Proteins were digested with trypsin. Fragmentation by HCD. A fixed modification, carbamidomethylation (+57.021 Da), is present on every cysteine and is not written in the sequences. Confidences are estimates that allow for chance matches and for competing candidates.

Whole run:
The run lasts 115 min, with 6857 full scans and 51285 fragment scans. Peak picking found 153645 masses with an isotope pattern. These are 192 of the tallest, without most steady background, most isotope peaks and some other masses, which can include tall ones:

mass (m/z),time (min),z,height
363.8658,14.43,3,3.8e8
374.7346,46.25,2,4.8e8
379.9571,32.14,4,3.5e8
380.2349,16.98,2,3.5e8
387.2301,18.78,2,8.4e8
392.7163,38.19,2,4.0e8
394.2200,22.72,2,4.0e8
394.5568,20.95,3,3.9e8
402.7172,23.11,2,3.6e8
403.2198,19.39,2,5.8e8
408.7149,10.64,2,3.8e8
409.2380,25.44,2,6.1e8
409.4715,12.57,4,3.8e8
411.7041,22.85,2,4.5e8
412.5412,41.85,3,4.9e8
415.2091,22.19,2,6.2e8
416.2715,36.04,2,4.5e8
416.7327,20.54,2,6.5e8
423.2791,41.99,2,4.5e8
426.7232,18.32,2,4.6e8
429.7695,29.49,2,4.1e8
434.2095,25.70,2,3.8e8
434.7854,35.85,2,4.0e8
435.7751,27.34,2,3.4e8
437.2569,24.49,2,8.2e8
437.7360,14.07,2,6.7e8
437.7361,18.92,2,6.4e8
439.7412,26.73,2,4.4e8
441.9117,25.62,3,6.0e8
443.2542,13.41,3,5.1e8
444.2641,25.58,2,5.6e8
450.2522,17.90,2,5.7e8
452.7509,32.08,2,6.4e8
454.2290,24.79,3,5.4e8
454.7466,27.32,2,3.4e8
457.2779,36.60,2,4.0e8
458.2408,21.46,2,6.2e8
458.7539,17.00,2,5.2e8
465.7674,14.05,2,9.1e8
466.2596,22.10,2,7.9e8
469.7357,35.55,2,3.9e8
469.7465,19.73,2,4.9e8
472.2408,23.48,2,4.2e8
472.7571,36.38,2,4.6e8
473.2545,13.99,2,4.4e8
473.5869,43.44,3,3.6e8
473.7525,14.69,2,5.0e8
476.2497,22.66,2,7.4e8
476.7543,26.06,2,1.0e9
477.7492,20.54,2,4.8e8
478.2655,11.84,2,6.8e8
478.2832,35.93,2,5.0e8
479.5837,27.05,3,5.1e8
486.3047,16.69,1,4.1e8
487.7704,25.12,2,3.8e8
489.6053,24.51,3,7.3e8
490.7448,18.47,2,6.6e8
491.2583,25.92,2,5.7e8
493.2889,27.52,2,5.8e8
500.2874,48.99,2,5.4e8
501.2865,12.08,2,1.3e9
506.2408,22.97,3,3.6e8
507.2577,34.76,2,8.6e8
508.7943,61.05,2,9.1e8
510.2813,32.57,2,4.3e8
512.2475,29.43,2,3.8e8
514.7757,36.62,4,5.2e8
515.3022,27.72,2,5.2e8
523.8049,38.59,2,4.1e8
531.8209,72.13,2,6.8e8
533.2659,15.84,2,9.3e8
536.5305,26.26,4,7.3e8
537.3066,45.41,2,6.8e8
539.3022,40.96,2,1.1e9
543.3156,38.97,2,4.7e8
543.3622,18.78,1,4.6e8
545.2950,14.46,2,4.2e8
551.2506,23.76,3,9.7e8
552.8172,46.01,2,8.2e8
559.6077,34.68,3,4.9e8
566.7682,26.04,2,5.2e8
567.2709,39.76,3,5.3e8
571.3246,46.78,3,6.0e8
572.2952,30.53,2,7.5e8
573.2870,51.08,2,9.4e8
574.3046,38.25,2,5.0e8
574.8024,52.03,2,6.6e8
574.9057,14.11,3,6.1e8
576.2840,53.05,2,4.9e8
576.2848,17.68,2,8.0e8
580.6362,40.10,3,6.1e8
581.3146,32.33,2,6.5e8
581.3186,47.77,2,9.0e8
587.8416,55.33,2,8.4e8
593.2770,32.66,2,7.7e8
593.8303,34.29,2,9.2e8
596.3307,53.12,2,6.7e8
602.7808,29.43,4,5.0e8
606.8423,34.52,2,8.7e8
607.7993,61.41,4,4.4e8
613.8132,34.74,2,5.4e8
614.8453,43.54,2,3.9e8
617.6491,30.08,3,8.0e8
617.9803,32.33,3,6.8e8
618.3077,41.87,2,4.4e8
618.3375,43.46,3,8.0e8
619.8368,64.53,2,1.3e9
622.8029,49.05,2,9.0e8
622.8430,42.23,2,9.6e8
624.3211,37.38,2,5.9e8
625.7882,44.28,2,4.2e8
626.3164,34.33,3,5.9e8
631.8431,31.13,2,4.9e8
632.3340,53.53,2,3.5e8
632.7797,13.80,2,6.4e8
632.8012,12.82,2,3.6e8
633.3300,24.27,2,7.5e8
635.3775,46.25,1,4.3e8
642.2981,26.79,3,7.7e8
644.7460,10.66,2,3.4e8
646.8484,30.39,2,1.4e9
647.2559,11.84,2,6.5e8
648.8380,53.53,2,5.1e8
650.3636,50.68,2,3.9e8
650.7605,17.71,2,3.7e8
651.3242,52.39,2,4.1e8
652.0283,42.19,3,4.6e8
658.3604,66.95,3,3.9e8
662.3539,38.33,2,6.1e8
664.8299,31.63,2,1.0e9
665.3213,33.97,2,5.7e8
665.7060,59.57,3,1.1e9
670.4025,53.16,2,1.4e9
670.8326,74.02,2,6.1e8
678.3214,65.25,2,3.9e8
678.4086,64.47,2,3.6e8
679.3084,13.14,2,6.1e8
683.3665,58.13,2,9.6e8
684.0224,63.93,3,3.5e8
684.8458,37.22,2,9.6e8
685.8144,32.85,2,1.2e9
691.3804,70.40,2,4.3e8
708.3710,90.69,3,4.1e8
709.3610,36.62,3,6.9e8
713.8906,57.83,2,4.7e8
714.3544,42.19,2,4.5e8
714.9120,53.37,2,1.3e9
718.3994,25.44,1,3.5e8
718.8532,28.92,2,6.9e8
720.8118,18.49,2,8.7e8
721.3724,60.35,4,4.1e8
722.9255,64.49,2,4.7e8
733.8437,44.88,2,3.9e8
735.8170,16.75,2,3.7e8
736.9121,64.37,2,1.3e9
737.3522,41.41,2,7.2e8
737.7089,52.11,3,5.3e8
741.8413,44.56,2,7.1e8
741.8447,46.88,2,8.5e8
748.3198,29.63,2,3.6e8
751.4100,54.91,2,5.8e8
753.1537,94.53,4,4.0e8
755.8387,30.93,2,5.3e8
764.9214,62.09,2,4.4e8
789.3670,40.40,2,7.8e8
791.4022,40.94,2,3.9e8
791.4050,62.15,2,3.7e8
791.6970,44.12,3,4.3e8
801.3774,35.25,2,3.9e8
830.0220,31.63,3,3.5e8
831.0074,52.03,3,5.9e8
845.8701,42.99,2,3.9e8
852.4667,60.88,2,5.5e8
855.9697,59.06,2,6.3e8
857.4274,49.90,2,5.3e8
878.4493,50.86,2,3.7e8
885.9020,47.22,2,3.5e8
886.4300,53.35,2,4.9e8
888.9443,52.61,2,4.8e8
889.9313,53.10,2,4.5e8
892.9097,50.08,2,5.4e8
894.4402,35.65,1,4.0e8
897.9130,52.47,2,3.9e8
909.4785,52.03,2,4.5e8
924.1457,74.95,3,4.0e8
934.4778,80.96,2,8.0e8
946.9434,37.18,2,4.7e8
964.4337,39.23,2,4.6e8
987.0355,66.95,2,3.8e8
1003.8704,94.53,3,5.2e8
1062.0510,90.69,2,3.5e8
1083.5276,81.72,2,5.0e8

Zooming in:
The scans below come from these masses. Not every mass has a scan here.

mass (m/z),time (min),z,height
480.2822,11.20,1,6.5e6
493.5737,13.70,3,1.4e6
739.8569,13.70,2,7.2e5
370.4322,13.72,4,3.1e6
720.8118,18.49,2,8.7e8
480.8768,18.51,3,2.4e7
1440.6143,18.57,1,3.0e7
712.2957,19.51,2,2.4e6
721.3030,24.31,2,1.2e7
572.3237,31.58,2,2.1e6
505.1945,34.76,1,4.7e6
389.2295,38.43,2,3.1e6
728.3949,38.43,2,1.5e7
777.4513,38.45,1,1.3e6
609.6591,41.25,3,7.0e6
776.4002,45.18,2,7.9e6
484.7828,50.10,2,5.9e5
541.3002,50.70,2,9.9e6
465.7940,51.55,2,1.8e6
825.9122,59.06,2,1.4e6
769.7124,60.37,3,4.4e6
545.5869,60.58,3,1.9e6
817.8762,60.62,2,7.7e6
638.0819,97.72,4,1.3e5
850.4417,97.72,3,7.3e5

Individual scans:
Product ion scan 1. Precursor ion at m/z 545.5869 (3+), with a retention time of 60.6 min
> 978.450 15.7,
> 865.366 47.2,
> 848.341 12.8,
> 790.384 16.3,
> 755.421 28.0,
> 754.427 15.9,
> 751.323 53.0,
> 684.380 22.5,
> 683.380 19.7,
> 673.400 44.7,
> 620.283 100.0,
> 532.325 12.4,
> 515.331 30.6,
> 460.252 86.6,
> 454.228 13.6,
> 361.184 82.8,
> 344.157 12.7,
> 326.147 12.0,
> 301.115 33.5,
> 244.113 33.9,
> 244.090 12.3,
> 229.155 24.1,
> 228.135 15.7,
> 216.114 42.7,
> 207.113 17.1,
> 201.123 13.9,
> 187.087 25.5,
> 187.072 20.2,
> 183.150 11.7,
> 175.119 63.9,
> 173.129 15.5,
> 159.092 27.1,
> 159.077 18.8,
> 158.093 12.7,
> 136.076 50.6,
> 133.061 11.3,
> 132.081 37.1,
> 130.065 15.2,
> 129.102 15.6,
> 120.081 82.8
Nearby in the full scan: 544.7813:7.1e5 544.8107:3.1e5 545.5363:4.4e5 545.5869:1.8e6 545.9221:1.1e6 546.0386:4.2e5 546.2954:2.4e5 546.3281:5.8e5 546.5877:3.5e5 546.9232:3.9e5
First choice: GWDQGLLNMCVGER
Assignment confidence: almost certain, 99%
Annotated peaks:
* 620.28 = y5
* 460.25 = y4
* 361.18 = y3
* 175.12 = y1
* 751.32 = y6
* 865.37 = y7
* 216.11 = a2
* 301.12 = int(DQG)
* 159.09 = imm. W
* 187.07 = int(GE)
* 159.08 = int(GE-CO)
* 978.45 = y8
* 228.14 = int(LN)
* 848.34 = y7-NH3
* 158.09 = y1-NH3
* 344.16 = y3-NH3

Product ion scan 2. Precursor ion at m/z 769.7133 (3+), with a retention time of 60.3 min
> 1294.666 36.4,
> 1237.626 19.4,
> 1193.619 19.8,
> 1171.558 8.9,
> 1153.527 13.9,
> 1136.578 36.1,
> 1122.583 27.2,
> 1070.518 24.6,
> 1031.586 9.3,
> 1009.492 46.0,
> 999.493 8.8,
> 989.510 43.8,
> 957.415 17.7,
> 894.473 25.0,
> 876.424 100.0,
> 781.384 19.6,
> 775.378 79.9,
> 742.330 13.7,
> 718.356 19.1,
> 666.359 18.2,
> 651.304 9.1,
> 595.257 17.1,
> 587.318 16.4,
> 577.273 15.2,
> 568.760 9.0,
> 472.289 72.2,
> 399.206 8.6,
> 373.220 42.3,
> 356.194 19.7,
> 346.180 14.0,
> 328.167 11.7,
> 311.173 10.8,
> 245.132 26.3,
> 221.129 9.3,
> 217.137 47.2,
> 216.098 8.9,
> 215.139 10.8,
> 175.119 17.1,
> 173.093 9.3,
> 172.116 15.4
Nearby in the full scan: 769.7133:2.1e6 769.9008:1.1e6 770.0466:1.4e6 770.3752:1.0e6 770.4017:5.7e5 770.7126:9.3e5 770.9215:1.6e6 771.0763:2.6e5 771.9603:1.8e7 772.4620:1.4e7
First choice: GNHSAQFTNLTFITGMDVPTR
Assignment confidence: almost certain, 99%
Annotated peaks:
* 876.42 = y8
* 775.38 = y7
* 472.29 = y4
* 989.51 = y9
* 373.22 = y3
* 1136.58 = y10
* 356.19 = y3-NH3
* 1237.63 = y11
* 718.36 = y6
* 957.42 = b9
* 595.26 = b6
* 175.12 = y1
* 587.32 = y5
* 577.27 = b11-H2O^2+
* 742.33 = b7
* 215.14 = int(LT)
* 651.30 = b12-NH3^2+
* 1171.56 = b11
* 216.10 = int(TN)

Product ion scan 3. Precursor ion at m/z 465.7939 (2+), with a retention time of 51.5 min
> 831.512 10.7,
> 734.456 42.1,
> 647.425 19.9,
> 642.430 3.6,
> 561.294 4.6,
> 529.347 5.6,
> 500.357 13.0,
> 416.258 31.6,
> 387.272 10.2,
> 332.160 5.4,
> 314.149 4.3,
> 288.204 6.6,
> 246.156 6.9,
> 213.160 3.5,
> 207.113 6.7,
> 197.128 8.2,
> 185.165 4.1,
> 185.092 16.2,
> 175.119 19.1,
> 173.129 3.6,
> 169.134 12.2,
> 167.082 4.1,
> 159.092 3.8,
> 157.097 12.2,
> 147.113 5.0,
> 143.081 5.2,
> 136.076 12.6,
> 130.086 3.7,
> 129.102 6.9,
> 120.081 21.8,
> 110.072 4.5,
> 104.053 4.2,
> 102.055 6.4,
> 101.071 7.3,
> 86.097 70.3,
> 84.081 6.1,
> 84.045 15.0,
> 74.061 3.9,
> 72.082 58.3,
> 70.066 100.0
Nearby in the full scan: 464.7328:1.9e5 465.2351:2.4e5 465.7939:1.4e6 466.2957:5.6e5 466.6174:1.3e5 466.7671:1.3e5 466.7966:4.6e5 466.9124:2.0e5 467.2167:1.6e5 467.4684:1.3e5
First choice: VPSFLVIR
Assignment confidence: almost certain, 99%
Annotated peaks:
* 70.07 = imm. P
* 86.10 = imm. L/I
* 72.08 = imm. V
* 734.46 = y6
* 416.26 = y7^2+
* 120.08 = imm. F
* 647.43 = y5
* 175.12 = y1
* 185.09 = int(PS)
* 500.36 = y4
* 169.13 = a2
* 157.10 = int(PS-CO)
* 831.51 = y7
* 387.27 = y3
* 197.13 = b2
* 288.20 = y2
* 332.16 = int(PSF)
* 314.15 = int(PSF-H2O)
* 167.08 = int(PS-H2O)
* 185.17 = int(LV-CO)
* 213.16 = int(LV)

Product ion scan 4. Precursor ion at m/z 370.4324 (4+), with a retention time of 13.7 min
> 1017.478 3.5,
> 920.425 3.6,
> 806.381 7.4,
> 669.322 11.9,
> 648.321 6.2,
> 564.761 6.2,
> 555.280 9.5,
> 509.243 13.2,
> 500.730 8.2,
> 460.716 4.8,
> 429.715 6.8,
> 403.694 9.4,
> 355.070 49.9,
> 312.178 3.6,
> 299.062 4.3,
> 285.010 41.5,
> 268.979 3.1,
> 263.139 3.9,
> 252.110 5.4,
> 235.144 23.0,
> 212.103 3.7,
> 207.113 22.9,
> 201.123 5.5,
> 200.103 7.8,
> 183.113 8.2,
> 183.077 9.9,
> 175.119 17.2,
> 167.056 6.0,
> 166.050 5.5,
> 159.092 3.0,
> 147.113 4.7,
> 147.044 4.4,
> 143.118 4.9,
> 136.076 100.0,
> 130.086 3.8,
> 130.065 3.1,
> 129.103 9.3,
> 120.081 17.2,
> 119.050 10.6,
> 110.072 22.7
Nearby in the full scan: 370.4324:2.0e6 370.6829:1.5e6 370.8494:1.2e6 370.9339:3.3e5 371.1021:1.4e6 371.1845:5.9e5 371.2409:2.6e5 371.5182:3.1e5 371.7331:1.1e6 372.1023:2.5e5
First choice: YVAQPNHNWGHR
Assignment confidence: almost certain, 99%
Annotated peaks:
* 136.08 = imm. Y
* 235.14 = a2
* 110.07 = imm. H
* 175.12 = y1
* 509.24 = y8^2+
* 669.32 = y5
* 555.28 = y4
* 403.69 = y6^2+
* 500.73 = y8-NH3^2+
* 200.10 = int(AQ)
* 806.38 = y6
* 564.76 = y9-NH3^2+
* 252.11 = int(NH)
* 460.72 = y7^2+
* 263.14 = b2
* 212.10 = int(PN)
* 312.18 = y2
* 920.43 = y7
* 1017.48 = y8
* 159.09 = imm. W

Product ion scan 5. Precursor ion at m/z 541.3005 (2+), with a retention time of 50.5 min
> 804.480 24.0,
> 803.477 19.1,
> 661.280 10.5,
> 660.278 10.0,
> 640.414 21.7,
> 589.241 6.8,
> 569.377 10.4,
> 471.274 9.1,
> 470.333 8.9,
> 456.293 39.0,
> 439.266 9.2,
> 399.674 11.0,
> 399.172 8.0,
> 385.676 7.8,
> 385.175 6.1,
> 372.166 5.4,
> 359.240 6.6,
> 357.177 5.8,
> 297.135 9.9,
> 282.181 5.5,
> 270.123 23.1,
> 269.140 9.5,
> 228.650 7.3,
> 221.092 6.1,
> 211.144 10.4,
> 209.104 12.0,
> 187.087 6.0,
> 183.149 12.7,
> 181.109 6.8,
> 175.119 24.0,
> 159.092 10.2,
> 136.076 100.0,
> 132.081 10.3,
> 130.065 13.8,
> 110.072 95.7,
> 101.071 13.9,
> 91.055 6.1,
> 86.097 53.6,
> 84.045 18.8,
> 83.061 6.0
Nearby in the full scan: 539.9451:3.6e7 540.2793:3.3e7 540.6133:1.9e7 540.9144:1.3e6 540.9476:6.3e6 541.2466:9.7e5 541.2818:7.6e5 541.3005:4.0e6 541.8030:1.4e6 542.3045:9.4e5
First choice: YGLYDPILK
Assignment confidence: highly likely, 90%
Annotated peaks:
* 136.08 = imm. Y
* 86.10 = imm. L/I
* 470.33 = y4
* 221.09 = b2
Likely also present: QWYEAHYALPLAR, 3+, precursor 539.95. Ions: y1 175.12, y3 359.24, y4 456.29, y5 569.38, y6 640.41, y7 803.48

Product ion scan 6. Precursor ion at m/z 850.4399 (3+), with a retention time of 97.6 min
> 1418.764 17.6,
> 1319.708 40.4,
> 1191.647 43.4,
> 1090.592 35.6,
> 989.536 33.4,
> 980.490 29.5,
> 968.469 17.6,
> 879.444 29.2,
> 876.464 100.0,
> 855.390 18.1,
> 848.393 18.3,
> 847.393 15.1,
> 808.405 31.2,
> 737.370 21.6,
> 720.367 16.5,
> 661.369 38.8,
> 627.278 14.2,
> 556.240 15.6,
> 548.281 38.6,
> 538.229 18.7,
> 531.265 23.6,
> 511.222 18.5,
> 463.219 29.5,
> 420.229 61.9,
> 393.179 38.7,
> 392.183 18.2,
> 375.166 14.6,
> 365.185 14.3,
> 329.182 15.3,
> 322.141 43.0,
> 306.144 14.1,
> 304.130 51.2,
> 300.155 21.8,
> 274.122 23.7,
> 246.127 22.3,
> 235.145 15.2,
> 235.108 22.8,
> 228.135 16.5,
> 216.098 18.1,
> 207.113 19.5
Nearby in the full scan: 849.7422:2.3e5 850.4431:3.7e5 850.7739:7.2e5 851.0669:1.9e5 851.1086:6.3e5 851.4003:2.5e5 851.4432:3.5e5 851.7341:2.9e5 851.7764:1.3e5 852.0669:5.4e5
First choice: ASYAYALDIYVQTTLSQLQCIK
Assignment confidence: almost certain, 99%
Annotated peaks:
* 876.46 = y7
* 420.23 = y3
* 304.13 = b3-H2O
* 1191.65 = y10
* 322.14 = b3
* 1319.71 = y11
* 661.37 = y5
* 393.18 = b4
* 548.28 = y4
* 1090.59 = y9
* 989.54 = y8
* 463.22 = int(YALD)
* 274.12 = int(CI)
* 531.27 = y4-NH3
* 235.11 = int(YA)
* 246.13 = int(CI-CO)
* 300.16 = int(ALD)
* 207.11 = int(YA-CO)
* 538.23 = b5-H2O
* 392.18 = int(DIY)
* 216.10 = int(SQ)
* 855.39 = b8
* 968.47 = b9
* 1418.76 = y12
* 228.14 = int(VQ)
* 556.24 = b5
* 329.18 = int(VQT)
* 375.17 = b4-H2O
* 627.28 = b6
* 306.14 = int(AYA)

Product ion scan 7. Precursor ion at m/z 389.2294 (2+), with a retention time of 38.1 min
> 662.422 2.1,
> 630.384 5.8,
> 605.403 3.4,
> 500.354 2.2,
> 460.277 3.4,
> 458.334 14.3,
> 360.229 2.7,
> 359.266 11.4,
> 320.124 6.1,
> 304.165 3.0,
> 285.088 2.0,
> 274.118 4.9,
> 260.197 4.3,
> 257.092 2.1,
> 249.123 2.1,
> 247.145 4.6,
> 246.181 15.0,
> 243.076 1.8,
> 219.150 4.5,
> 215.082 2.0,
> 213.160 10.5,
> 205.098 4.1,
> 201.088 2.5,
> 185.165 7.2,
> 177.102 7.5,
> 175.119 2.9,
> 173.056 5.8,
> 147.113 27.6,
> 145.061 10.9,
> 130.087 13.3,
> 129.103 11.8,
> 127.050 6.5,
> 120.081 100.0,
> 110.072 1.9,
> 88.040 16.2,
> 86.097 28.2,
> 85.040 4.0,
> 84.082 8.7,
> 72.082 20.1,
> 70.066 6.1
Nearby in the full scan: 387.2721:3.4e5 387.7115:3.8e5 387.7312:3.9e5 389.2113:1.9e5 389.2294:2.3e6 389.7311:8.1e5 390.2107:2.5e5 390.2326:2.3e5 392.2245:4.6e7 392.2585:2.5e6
First choice: DGFVLVK
Assignment confidence: almost certain, 99%
Annotated peaks:
* 120.08 = imm. F
* 86.10 = imm. L/I
* 147.11 = y1
* 72.08 = imm. V
* 88.04 = a1
* 246.18 = y2
* 458.33 = y4
* 130.09 = y1-NH3
* 129.10 = y1-H2O
* 359.27 = y3
* 145.06 = a2
* 213.16 = int(VL)
* 84.08 = imm. K-NH3
* 177.10 = int(GF-CO)
* 185.17 = int(VL-CO)
* 320.12 = b3
* 173.06 = b2
* 247.15 = int(FV)
* 219.15 = int(FV-CO)
* 205.10 = int(GF)
* 605.40 = y5
* 304.17 = int(GFV)
* 360.23 = int(FVL)
* 662.42 = y6

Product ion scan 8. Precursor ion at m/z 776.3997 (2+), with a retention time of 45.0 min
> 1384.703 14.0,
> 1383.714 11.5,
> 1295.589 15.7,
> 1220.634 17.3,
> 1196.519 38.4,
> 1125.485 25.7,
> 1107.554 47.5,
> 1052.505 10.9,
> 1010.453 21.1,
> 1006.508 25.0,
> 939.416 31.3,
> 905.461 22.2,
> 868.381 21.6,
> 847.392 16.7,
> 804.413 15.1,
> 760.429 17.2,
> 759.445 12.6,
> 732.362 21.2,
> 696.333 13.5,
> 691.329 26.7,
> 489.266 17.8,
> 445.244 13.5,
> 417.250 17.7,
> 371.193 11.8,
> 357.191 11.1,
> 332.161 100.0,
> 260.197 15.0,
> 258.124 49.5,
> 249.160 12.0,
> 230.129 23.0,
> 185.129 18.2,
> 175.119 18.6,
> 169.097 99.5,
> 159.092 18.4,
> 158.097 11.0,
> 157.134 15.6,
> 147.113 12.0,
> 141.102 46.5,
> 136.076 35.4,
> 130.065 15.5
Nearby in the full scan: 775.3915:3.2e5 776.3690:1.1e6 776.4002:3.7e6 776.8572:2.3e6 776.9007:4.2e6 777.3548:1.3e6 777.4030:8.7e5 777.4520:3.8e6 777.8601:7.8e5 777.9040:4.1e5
First choice: PAYLTTTLSDNDLK
Assignment confidence: almost certain, 99%
Annotated peaks:
* 332.16 = b3
* 169.10 = b2
* 1107.55 = y10
* 141.10 = a2
* 136.08 = imm. Y
* 691.33 = y6
* 1006.51 = y9
* 905.46 = y8
* 489.27 = y4
* 417.25 = a4
* 1220.63 = y11
* 804.41 = y7
* 260.20 = y2
* 445.24 = b4
* 147.11 = y1
* 1383.71 = y12

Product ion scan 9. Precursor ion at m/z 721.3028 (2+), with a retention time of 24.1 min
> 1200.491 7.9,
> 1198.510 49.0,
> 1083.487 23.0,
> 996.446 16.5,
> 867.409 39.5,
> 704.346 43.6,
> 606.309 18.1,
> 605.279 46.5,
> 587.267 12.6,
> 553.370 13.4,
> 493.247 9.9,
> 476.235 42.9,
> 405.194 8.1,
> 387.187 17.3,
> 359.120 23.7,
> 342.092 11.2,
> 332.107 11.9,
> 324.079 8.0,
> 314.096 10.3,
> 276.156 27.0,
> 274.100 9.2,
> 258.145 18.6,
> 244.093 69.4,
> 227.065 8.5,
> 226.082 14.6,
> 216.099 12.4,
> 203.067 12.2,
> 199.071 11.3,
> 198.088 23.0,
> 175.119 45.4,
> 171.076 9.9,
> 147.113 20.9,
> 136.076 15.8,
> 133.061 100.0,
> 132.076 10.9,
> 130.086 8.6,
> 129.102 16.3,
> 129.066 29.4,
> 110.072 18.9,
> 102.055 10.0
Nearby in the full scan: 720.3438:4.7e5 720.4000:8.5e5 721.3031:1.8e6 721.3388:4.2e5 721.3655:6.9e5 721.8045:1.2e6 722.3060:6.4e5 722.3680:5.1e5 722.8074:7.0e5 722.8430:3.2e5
First choice: N[+0.9840]QDSEYVEAEEK
Assignment confidence: more likely than not, 75%
Alternatives: NQ[+0.9840]DSEYVEAEEK (less likely, 20%)
Localization is not certain.
Annotated peaks (best match):
* 244.09 = b2
* 1198.51 = y10
* 605.28 = y5
* 704.35 = y6
* 476.24 = y4
* 867.41 = y7
* 276.16 = y2
* 359.12 = b3
* 1083.49 = y9
* 147.11 = y1
* 258.15 = y2-H2O
* 387.19 = y3-H2O
* 996.45 = y8
* 129.10 = y1-H2O
* 136.08 = imm. Y
* 226.08 = b2-H2O
* 587.27 = y5-H2O
* 216.10 = a2
* 203.07 = int(DS)
* 332.11 = int(DSE)
* 342.09 = b3-NH3
* 314.10 = int(DSE-H2O)
* 102.06 = imm. E
* 130.09 = y1-NH3
* 227.07 = b2-NH3
* 405.19 = y3

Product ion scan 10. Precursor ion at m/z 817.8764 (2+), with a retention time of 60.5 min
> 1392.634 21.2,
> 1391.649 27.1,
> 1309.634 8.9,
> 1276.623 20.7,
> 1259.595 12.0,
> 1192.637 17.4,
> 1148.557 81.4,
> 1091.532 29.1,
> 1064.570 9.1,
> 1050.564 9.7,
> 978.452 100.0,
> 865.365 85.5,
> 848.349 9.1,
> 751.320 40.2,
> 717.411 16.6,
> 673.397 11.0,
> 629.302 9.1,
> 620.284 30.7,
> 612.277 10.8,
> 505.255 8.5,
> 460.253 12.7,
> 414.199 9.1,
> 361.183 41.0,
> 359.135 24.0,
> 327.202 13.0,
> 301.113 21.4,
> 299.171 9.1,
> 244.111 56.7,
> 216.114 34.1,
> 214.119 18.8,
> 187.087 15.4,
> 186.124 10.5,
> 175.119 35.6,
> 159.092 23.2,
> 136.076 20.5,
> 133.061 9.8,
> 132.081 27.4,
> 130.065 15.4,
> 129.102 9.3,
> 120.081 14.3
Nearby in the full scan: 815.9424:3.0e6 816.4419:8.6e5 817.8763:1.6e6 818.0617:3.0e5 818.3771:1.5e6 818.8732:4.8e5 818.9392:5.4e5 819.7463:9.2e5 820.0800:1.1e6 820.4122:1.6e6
Same neutral mass as scan 1, in a different charge state and at about the same time. Shared peaks include scan 1's y1, y3, y4, y5, y6, y7 and y8.
First choice: GWDQGLLNMCVGER
Assignment confidence: almost certain, 99%
Annotated peaks:
* 978.45 = y8
* 865.37 = y7
* 1148.56 = y10
* 244.11 = b2
* 361.18 = y3
* 751.32 = y6
* 175.12 = y1
* 216.11 = a2
* 620.28 = y5
* 1091.53 = y9
* 1391.65 = y12
* 359.14 = b3
* 159.09 = imm. W
* 301.11 = int(DQG)
* 1276.62 = y11
* 460.25 = y4
* 1259.60 = y11-NH3
* 848.35 = y7-NH3
* 414.20 = int(DQGL)
* 299.17 = int(QGL)

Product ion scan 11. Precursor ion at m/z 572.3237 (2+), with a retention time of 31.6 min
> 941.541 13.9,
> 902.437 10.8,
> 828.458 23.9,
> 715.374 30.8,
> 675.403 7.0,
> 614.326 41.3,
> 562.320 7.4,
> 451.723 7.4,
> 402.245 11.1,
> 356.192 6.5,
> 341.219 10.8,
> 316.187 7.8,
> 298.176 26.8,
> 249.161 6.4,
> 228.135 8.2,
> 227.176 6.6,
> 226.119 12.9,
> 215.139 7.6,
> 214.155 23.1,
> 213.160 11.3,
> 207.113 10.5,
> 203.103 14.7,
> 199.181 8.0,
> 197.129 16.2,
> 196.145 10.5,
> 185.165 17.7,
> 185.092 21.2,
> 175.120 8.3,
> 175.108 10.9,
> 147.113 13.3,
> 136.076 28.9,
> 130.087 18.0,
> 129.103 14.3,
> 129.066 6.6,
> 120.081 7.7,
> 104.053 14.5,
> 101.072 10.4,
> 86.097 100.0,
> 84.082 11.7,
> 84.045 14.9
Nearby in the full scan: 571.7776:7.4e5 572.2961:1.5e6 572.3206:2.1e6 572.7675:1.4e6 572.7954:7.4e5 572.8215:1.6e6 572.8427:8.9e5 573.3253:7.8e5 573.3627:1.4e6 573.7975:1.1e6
First choice: TTLLTPDQVR
Assignment confidence: almost certain, 99%
Annotated peaks:
* 86.10 = imm. L/I
* 614.33 = y5
* 715.37 = y6
* 298.18 = b3-H2O
* 828.46 = y7
* 185.09 = b2-H2O
* 197.13 = int(TL-H2O)
* 84.05 = imm. Q-NH3
* 203.10 = b2
* 941.54 = y8
* 402.25 = y3
* 175.11 = a2
* 101.07 = imm. Q
* 175.12 = y1
* 228.14 = int(QV)
* 199.18 = int(LL-CO)
* 316.19 = b3
* 215.14 = int(TL)
* 227.18 = int(LL)

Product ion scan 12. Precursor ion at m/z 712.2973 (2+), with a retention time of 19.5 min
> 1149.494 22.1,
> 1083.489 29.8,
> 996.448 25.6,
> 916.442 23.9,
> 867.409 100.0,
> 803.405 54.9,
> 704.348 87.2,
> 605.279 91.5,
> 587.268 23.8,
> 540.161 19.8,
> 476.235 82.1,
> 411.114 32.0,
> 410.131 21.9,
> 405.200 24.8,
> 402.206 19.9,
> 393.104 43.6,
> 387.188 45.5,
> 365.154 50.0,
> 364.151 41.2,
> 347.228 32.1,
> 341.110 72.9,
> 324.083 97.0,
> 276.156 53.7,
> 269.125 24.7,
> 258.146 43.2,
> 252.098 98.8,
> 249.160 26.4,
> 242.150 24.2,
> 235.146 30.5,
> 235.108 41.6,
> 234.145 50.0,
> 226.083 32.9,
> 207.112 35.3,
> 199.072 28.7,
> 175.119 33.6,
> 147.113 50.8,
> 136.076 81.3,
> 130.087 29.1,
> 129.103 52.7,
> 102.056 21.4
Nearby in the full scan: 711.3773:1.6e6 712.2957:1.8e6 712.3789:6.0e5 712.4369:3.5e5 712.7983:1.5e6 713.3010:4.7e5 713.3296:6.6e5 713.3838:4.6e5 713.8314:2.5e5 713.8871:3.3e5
First choice: N[-17.0265]QDSEYVEAEEK
Assignment confidence: about even, 50%
Alternatives: NQ[-17.0265]DSEYVEAEEK (less likely, 20%)
Localization is not certain.
Annotated peaks (best match):
* 867.41 = y7
* 324.08 = b3-NH3
* 605.28 = y5
* 704.35 = y6
* 476.24 = y4
* 136.08 = imm. Y
* 341.11 = b3
* 276.16 = y2
* 129.10 = y1-H2O
* 147.11 = y1
* 387.19 = y3-H2O
* 258.15 = y2-H2O
* 226.08 = b2
* 411.11 = b4-NH3
* 1083.49 = y9
* 130.09 = y1-NH3
* 996.45 = y8
* 405.20 = y3
* 587.27 = y5-H2O
* 410.13 = b4-H2O
* 102.06 = imm. E
* 540.16 = b5-NH3

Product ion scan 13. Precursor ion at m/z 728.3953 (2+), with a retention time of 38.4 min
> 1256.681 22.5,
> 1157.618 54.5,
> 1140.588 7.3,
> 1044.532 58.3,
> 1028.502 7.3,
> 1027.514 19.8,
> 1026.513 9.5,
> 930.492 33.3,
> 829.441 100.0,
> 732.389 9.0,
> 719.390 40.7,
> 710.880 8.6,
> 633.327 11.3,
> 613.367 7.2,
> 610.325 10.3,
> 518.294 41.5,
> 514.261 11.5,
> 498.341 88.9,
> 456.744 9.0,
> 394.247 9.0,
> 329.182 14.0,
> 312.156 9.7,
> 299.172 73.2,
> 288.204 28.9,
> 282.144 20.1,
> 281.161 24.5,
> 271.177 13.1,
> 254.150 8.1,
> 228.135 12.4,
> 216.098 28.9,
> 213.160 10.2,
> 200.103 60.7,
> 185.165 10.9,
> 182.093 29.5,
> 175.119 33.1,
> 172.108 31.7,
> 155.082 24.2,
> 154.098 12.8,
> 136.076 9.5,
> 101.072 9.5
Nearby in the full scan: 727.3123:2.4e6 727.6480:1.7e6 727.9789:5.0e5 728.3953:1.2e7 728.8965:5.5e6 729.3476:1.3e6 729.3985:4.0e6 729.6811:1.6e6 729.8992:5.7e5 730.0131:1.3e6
First choice: QAVLNTPVDTEIR
Assignment confidence: almost certain, 99%
Annotated peaks:
* 829.44 = y7
* 299.17 = b3
* 200.10 = b2
* 1044.53 = y9
* 1157.62 = y10
* 518.29 = y4
* 719.39 = precursor-H2O^2+
* 930.49 = y8
* 175.12 = y1
* 172.11 = a2
* 182.09 = b2-H2O
* 288.20 = y2
* 216.10 = int(NT)
* 281.16 = b3-H2O
* 1256.68 = y11
* 282.14 = b3-NH3
* 1027.51 = y9-NH3
* 329.18 = int(LNT)
* 271.18 = a3
* 228.14 = int(LN)
* 514.26 = y9-NH3^2+
* 633.33 = y5
* 185.17 = int(VL-CO)
* 610.33 = b6-NH3
* 213.16 = int(VL)
* 312.16 = int(PVD)
* 101.07 = a1
* 394.25 = b4-H2O
* 732.39 = y6
* 456.74 = y8-H2O^2+
* 1140.59 = y10-NH3

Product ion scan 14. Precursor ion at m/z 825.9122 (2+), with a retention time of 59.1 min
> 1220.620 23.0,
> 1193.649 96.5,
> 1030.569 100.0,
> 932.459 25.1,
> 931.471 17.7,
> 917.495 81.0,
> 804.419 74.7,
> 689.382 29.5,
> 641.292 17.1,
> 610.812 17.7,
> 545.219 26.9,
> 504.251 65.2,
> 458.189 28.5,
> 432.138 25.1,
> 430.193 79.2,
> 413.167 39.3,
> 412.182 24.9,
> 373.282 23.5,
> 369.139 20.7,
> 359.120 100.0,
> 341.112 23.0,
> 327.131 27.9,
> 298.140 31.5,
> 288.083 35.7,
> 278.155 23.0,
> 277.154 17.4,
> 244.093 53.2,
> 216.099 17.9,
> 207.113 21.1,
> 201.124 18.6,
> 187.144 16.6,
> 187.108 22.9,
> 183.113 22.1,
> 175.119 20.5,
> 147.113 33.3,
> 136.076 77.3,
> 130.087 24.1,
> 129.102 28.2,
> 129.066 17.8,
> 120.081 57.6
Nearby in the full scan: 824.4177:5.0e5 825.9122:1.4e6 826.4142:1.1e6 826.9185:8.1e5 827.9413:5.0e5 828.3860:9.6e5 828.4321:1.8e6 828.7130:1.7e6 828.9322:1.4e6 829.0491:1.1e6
First choice: AGDDVYLLDNSDLIK
Assignment confidence: highly likely, 90%
Annotated peaks:
* 359.12 = b4
* 1030.57 = y9
* 1193.65 = y10
* 917.50 = y8
* 430.19 = a5
* 136.08 = imm. Y
* 804.42 = y7
* 244.09 = b3
* 288.08 = int(GDD)
* 147.11 = y1
* 689.38 = y6
* 458.19 = b5
* 129.10 = y1-H2O
* 432.14 = int(DNSD)
* 130.09 = y1-NH3
* 373.28 = y3
* 341.11 = b4-H2O
* 216.10 = a3
* 129.07 = b2
* 277.15 = int(YL)

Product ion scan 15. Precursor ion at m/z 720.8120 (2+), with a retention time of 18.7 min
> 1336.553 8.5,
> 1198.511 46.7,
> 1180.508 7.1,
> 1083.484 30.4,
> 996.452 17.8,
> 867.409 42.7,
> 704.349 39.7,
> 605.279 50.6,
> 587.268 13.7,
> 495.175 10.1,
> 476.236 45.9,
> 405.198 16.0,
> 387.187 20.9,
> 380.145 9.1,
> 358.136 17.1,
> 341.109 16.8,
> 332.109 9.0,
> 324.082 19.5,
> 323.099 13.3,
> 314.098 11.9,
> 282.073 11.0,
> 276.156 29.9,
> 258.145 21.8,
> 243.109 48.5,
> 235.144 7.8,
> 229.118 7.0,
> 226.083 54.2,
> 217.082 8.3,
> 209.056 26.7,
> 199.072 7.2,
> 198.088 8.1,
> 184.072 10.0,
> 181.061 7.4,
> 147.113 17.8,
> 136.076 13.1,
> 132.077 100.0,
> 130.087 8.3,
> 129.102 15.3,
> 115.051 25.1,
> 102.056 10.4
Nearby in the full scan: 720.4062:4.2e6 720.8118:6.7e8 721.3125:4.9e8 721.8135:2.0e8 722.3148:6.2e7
First choice: NQDSEYVEAEEK
Assignment confidence: almost certain, 99%
Annotated peaks:
* 226.08 = b2-NH3
* 605.28 = y5
* 243.11 = b2
* 1198.51 = y10
* 476.24 = y4
* 867.41 = y7
* 704.35 = y6
* 1083.48 = y9
* 276.16 = y2
* 258.15 = y2-H2O
* 387.19 = y3-H2O
* 996.45 = y8
* 147.11 = y1
* 358.14 = b3
* 341.11 = b3-NH3
* 405.20 = y3
* 129.10 = y1-H2O
* 587.27 = y5-H2O
* 136.08 = imm. Y
* 314.10 = int(DSE-H2O)
* 102.06 = imm. E
* 495.18 = int(DSEY)
* 380.15 = int(SEY)
* 332.11 = int(DSE)
* 217.08 = int(SE)
* 130.09 = y1-NH3
* 199.07 = int(SE-H2O)
* 1180.51 = y10-H2O
* 229.12 = int(VE)

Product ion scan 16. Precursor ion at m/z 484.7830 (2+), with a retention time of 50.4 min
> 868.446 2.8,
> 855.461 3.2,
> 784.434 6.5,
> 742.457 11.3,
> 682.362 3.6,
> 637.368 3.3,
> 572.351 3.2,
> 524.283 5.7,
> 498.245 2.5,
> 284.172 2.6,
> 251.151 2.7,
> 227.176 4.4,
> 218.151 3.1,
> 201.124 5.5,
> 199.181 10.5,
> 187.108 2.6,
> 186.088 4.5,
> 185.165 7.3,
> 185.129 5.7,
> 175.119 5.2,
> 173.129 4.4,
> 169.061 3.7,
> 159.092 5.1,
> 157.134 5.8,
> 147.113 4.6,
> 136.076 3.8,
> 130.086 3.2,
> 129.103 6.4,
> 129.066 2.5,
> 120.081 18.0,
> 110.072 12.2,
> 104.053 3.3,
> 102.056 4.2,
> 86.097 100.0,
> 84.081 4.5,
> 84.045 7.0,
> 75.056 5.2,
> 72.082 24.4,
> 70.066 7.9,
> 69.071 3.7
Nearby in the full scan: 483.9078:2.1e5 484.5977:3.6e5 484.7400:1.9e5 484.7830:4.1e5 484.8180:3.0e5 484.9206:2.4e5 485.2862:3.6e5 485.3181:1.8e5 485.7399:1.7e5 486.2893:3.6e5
First choice: IAFLSVYR
Assignment confidence: almost certain, 99%
Annotated peaks:
* 86.10 = imm. L/I
* 72.08 = imm. V
* 120.08 = imm. F
* 784.43 = y6
* 157.13 = a2
* 185.13 = b2
* 524.28 = y4
* 201.12 = int(LS)
* 175.12 = y1
* 173.13 = int(LS-CO)
* 136.08 = imm. Y
* 637.37 = y5
* 187.11 = int(SV)

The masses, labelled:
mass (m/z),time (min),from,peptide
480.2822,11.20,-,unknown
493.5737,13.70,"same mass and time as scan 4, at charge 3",YVAQPNHNWGHR
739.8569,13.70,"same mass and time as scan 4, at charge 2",YVAQPNHNWGHR
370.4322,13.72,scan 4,YVAQPNHNWGHR
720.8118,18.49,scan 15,NQDSEYVEAEEK
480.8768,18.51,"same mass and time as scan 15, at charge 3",NQDSEYVEAEEK
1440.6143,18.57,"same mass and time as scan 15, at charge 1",NQDSEYVEAEEK
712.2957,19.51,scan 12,N[-17.0265]QDSEYVEAEEK (uncertain)
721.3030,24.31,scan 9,N[+0.9840]QDSEYVEAEEK (site uncertain)
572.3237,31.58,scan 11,TTLLTPDQVR
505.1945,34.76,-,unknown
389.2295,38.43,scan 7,DGFVLVK
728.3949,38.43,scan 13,QAVLNTPVDTEIR
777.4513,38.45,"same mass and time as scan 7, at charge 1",DGFVLVK
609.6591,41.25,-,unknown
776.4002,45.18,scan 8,PAYLTTTLSDNDLK
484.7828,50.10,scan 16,IAFLSVYR
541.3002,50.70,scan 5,YGLYDPILK
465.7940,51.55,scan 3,VPSFLVIR
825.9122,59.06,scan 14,AGDDVYLLDNSDLIK
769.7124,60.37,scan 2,GNHSAQFTNLTFITGMDVPTR
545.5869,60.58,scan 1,GWDQGLLNMCVGER
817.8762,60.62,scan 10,GWDQGLLNMCVGER
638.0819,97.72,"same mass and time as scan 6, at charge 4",ASYAYALDIYVQTTLSQLQCIK
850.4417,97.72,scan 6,ASYAYALDIYVQTTLSQLQCIK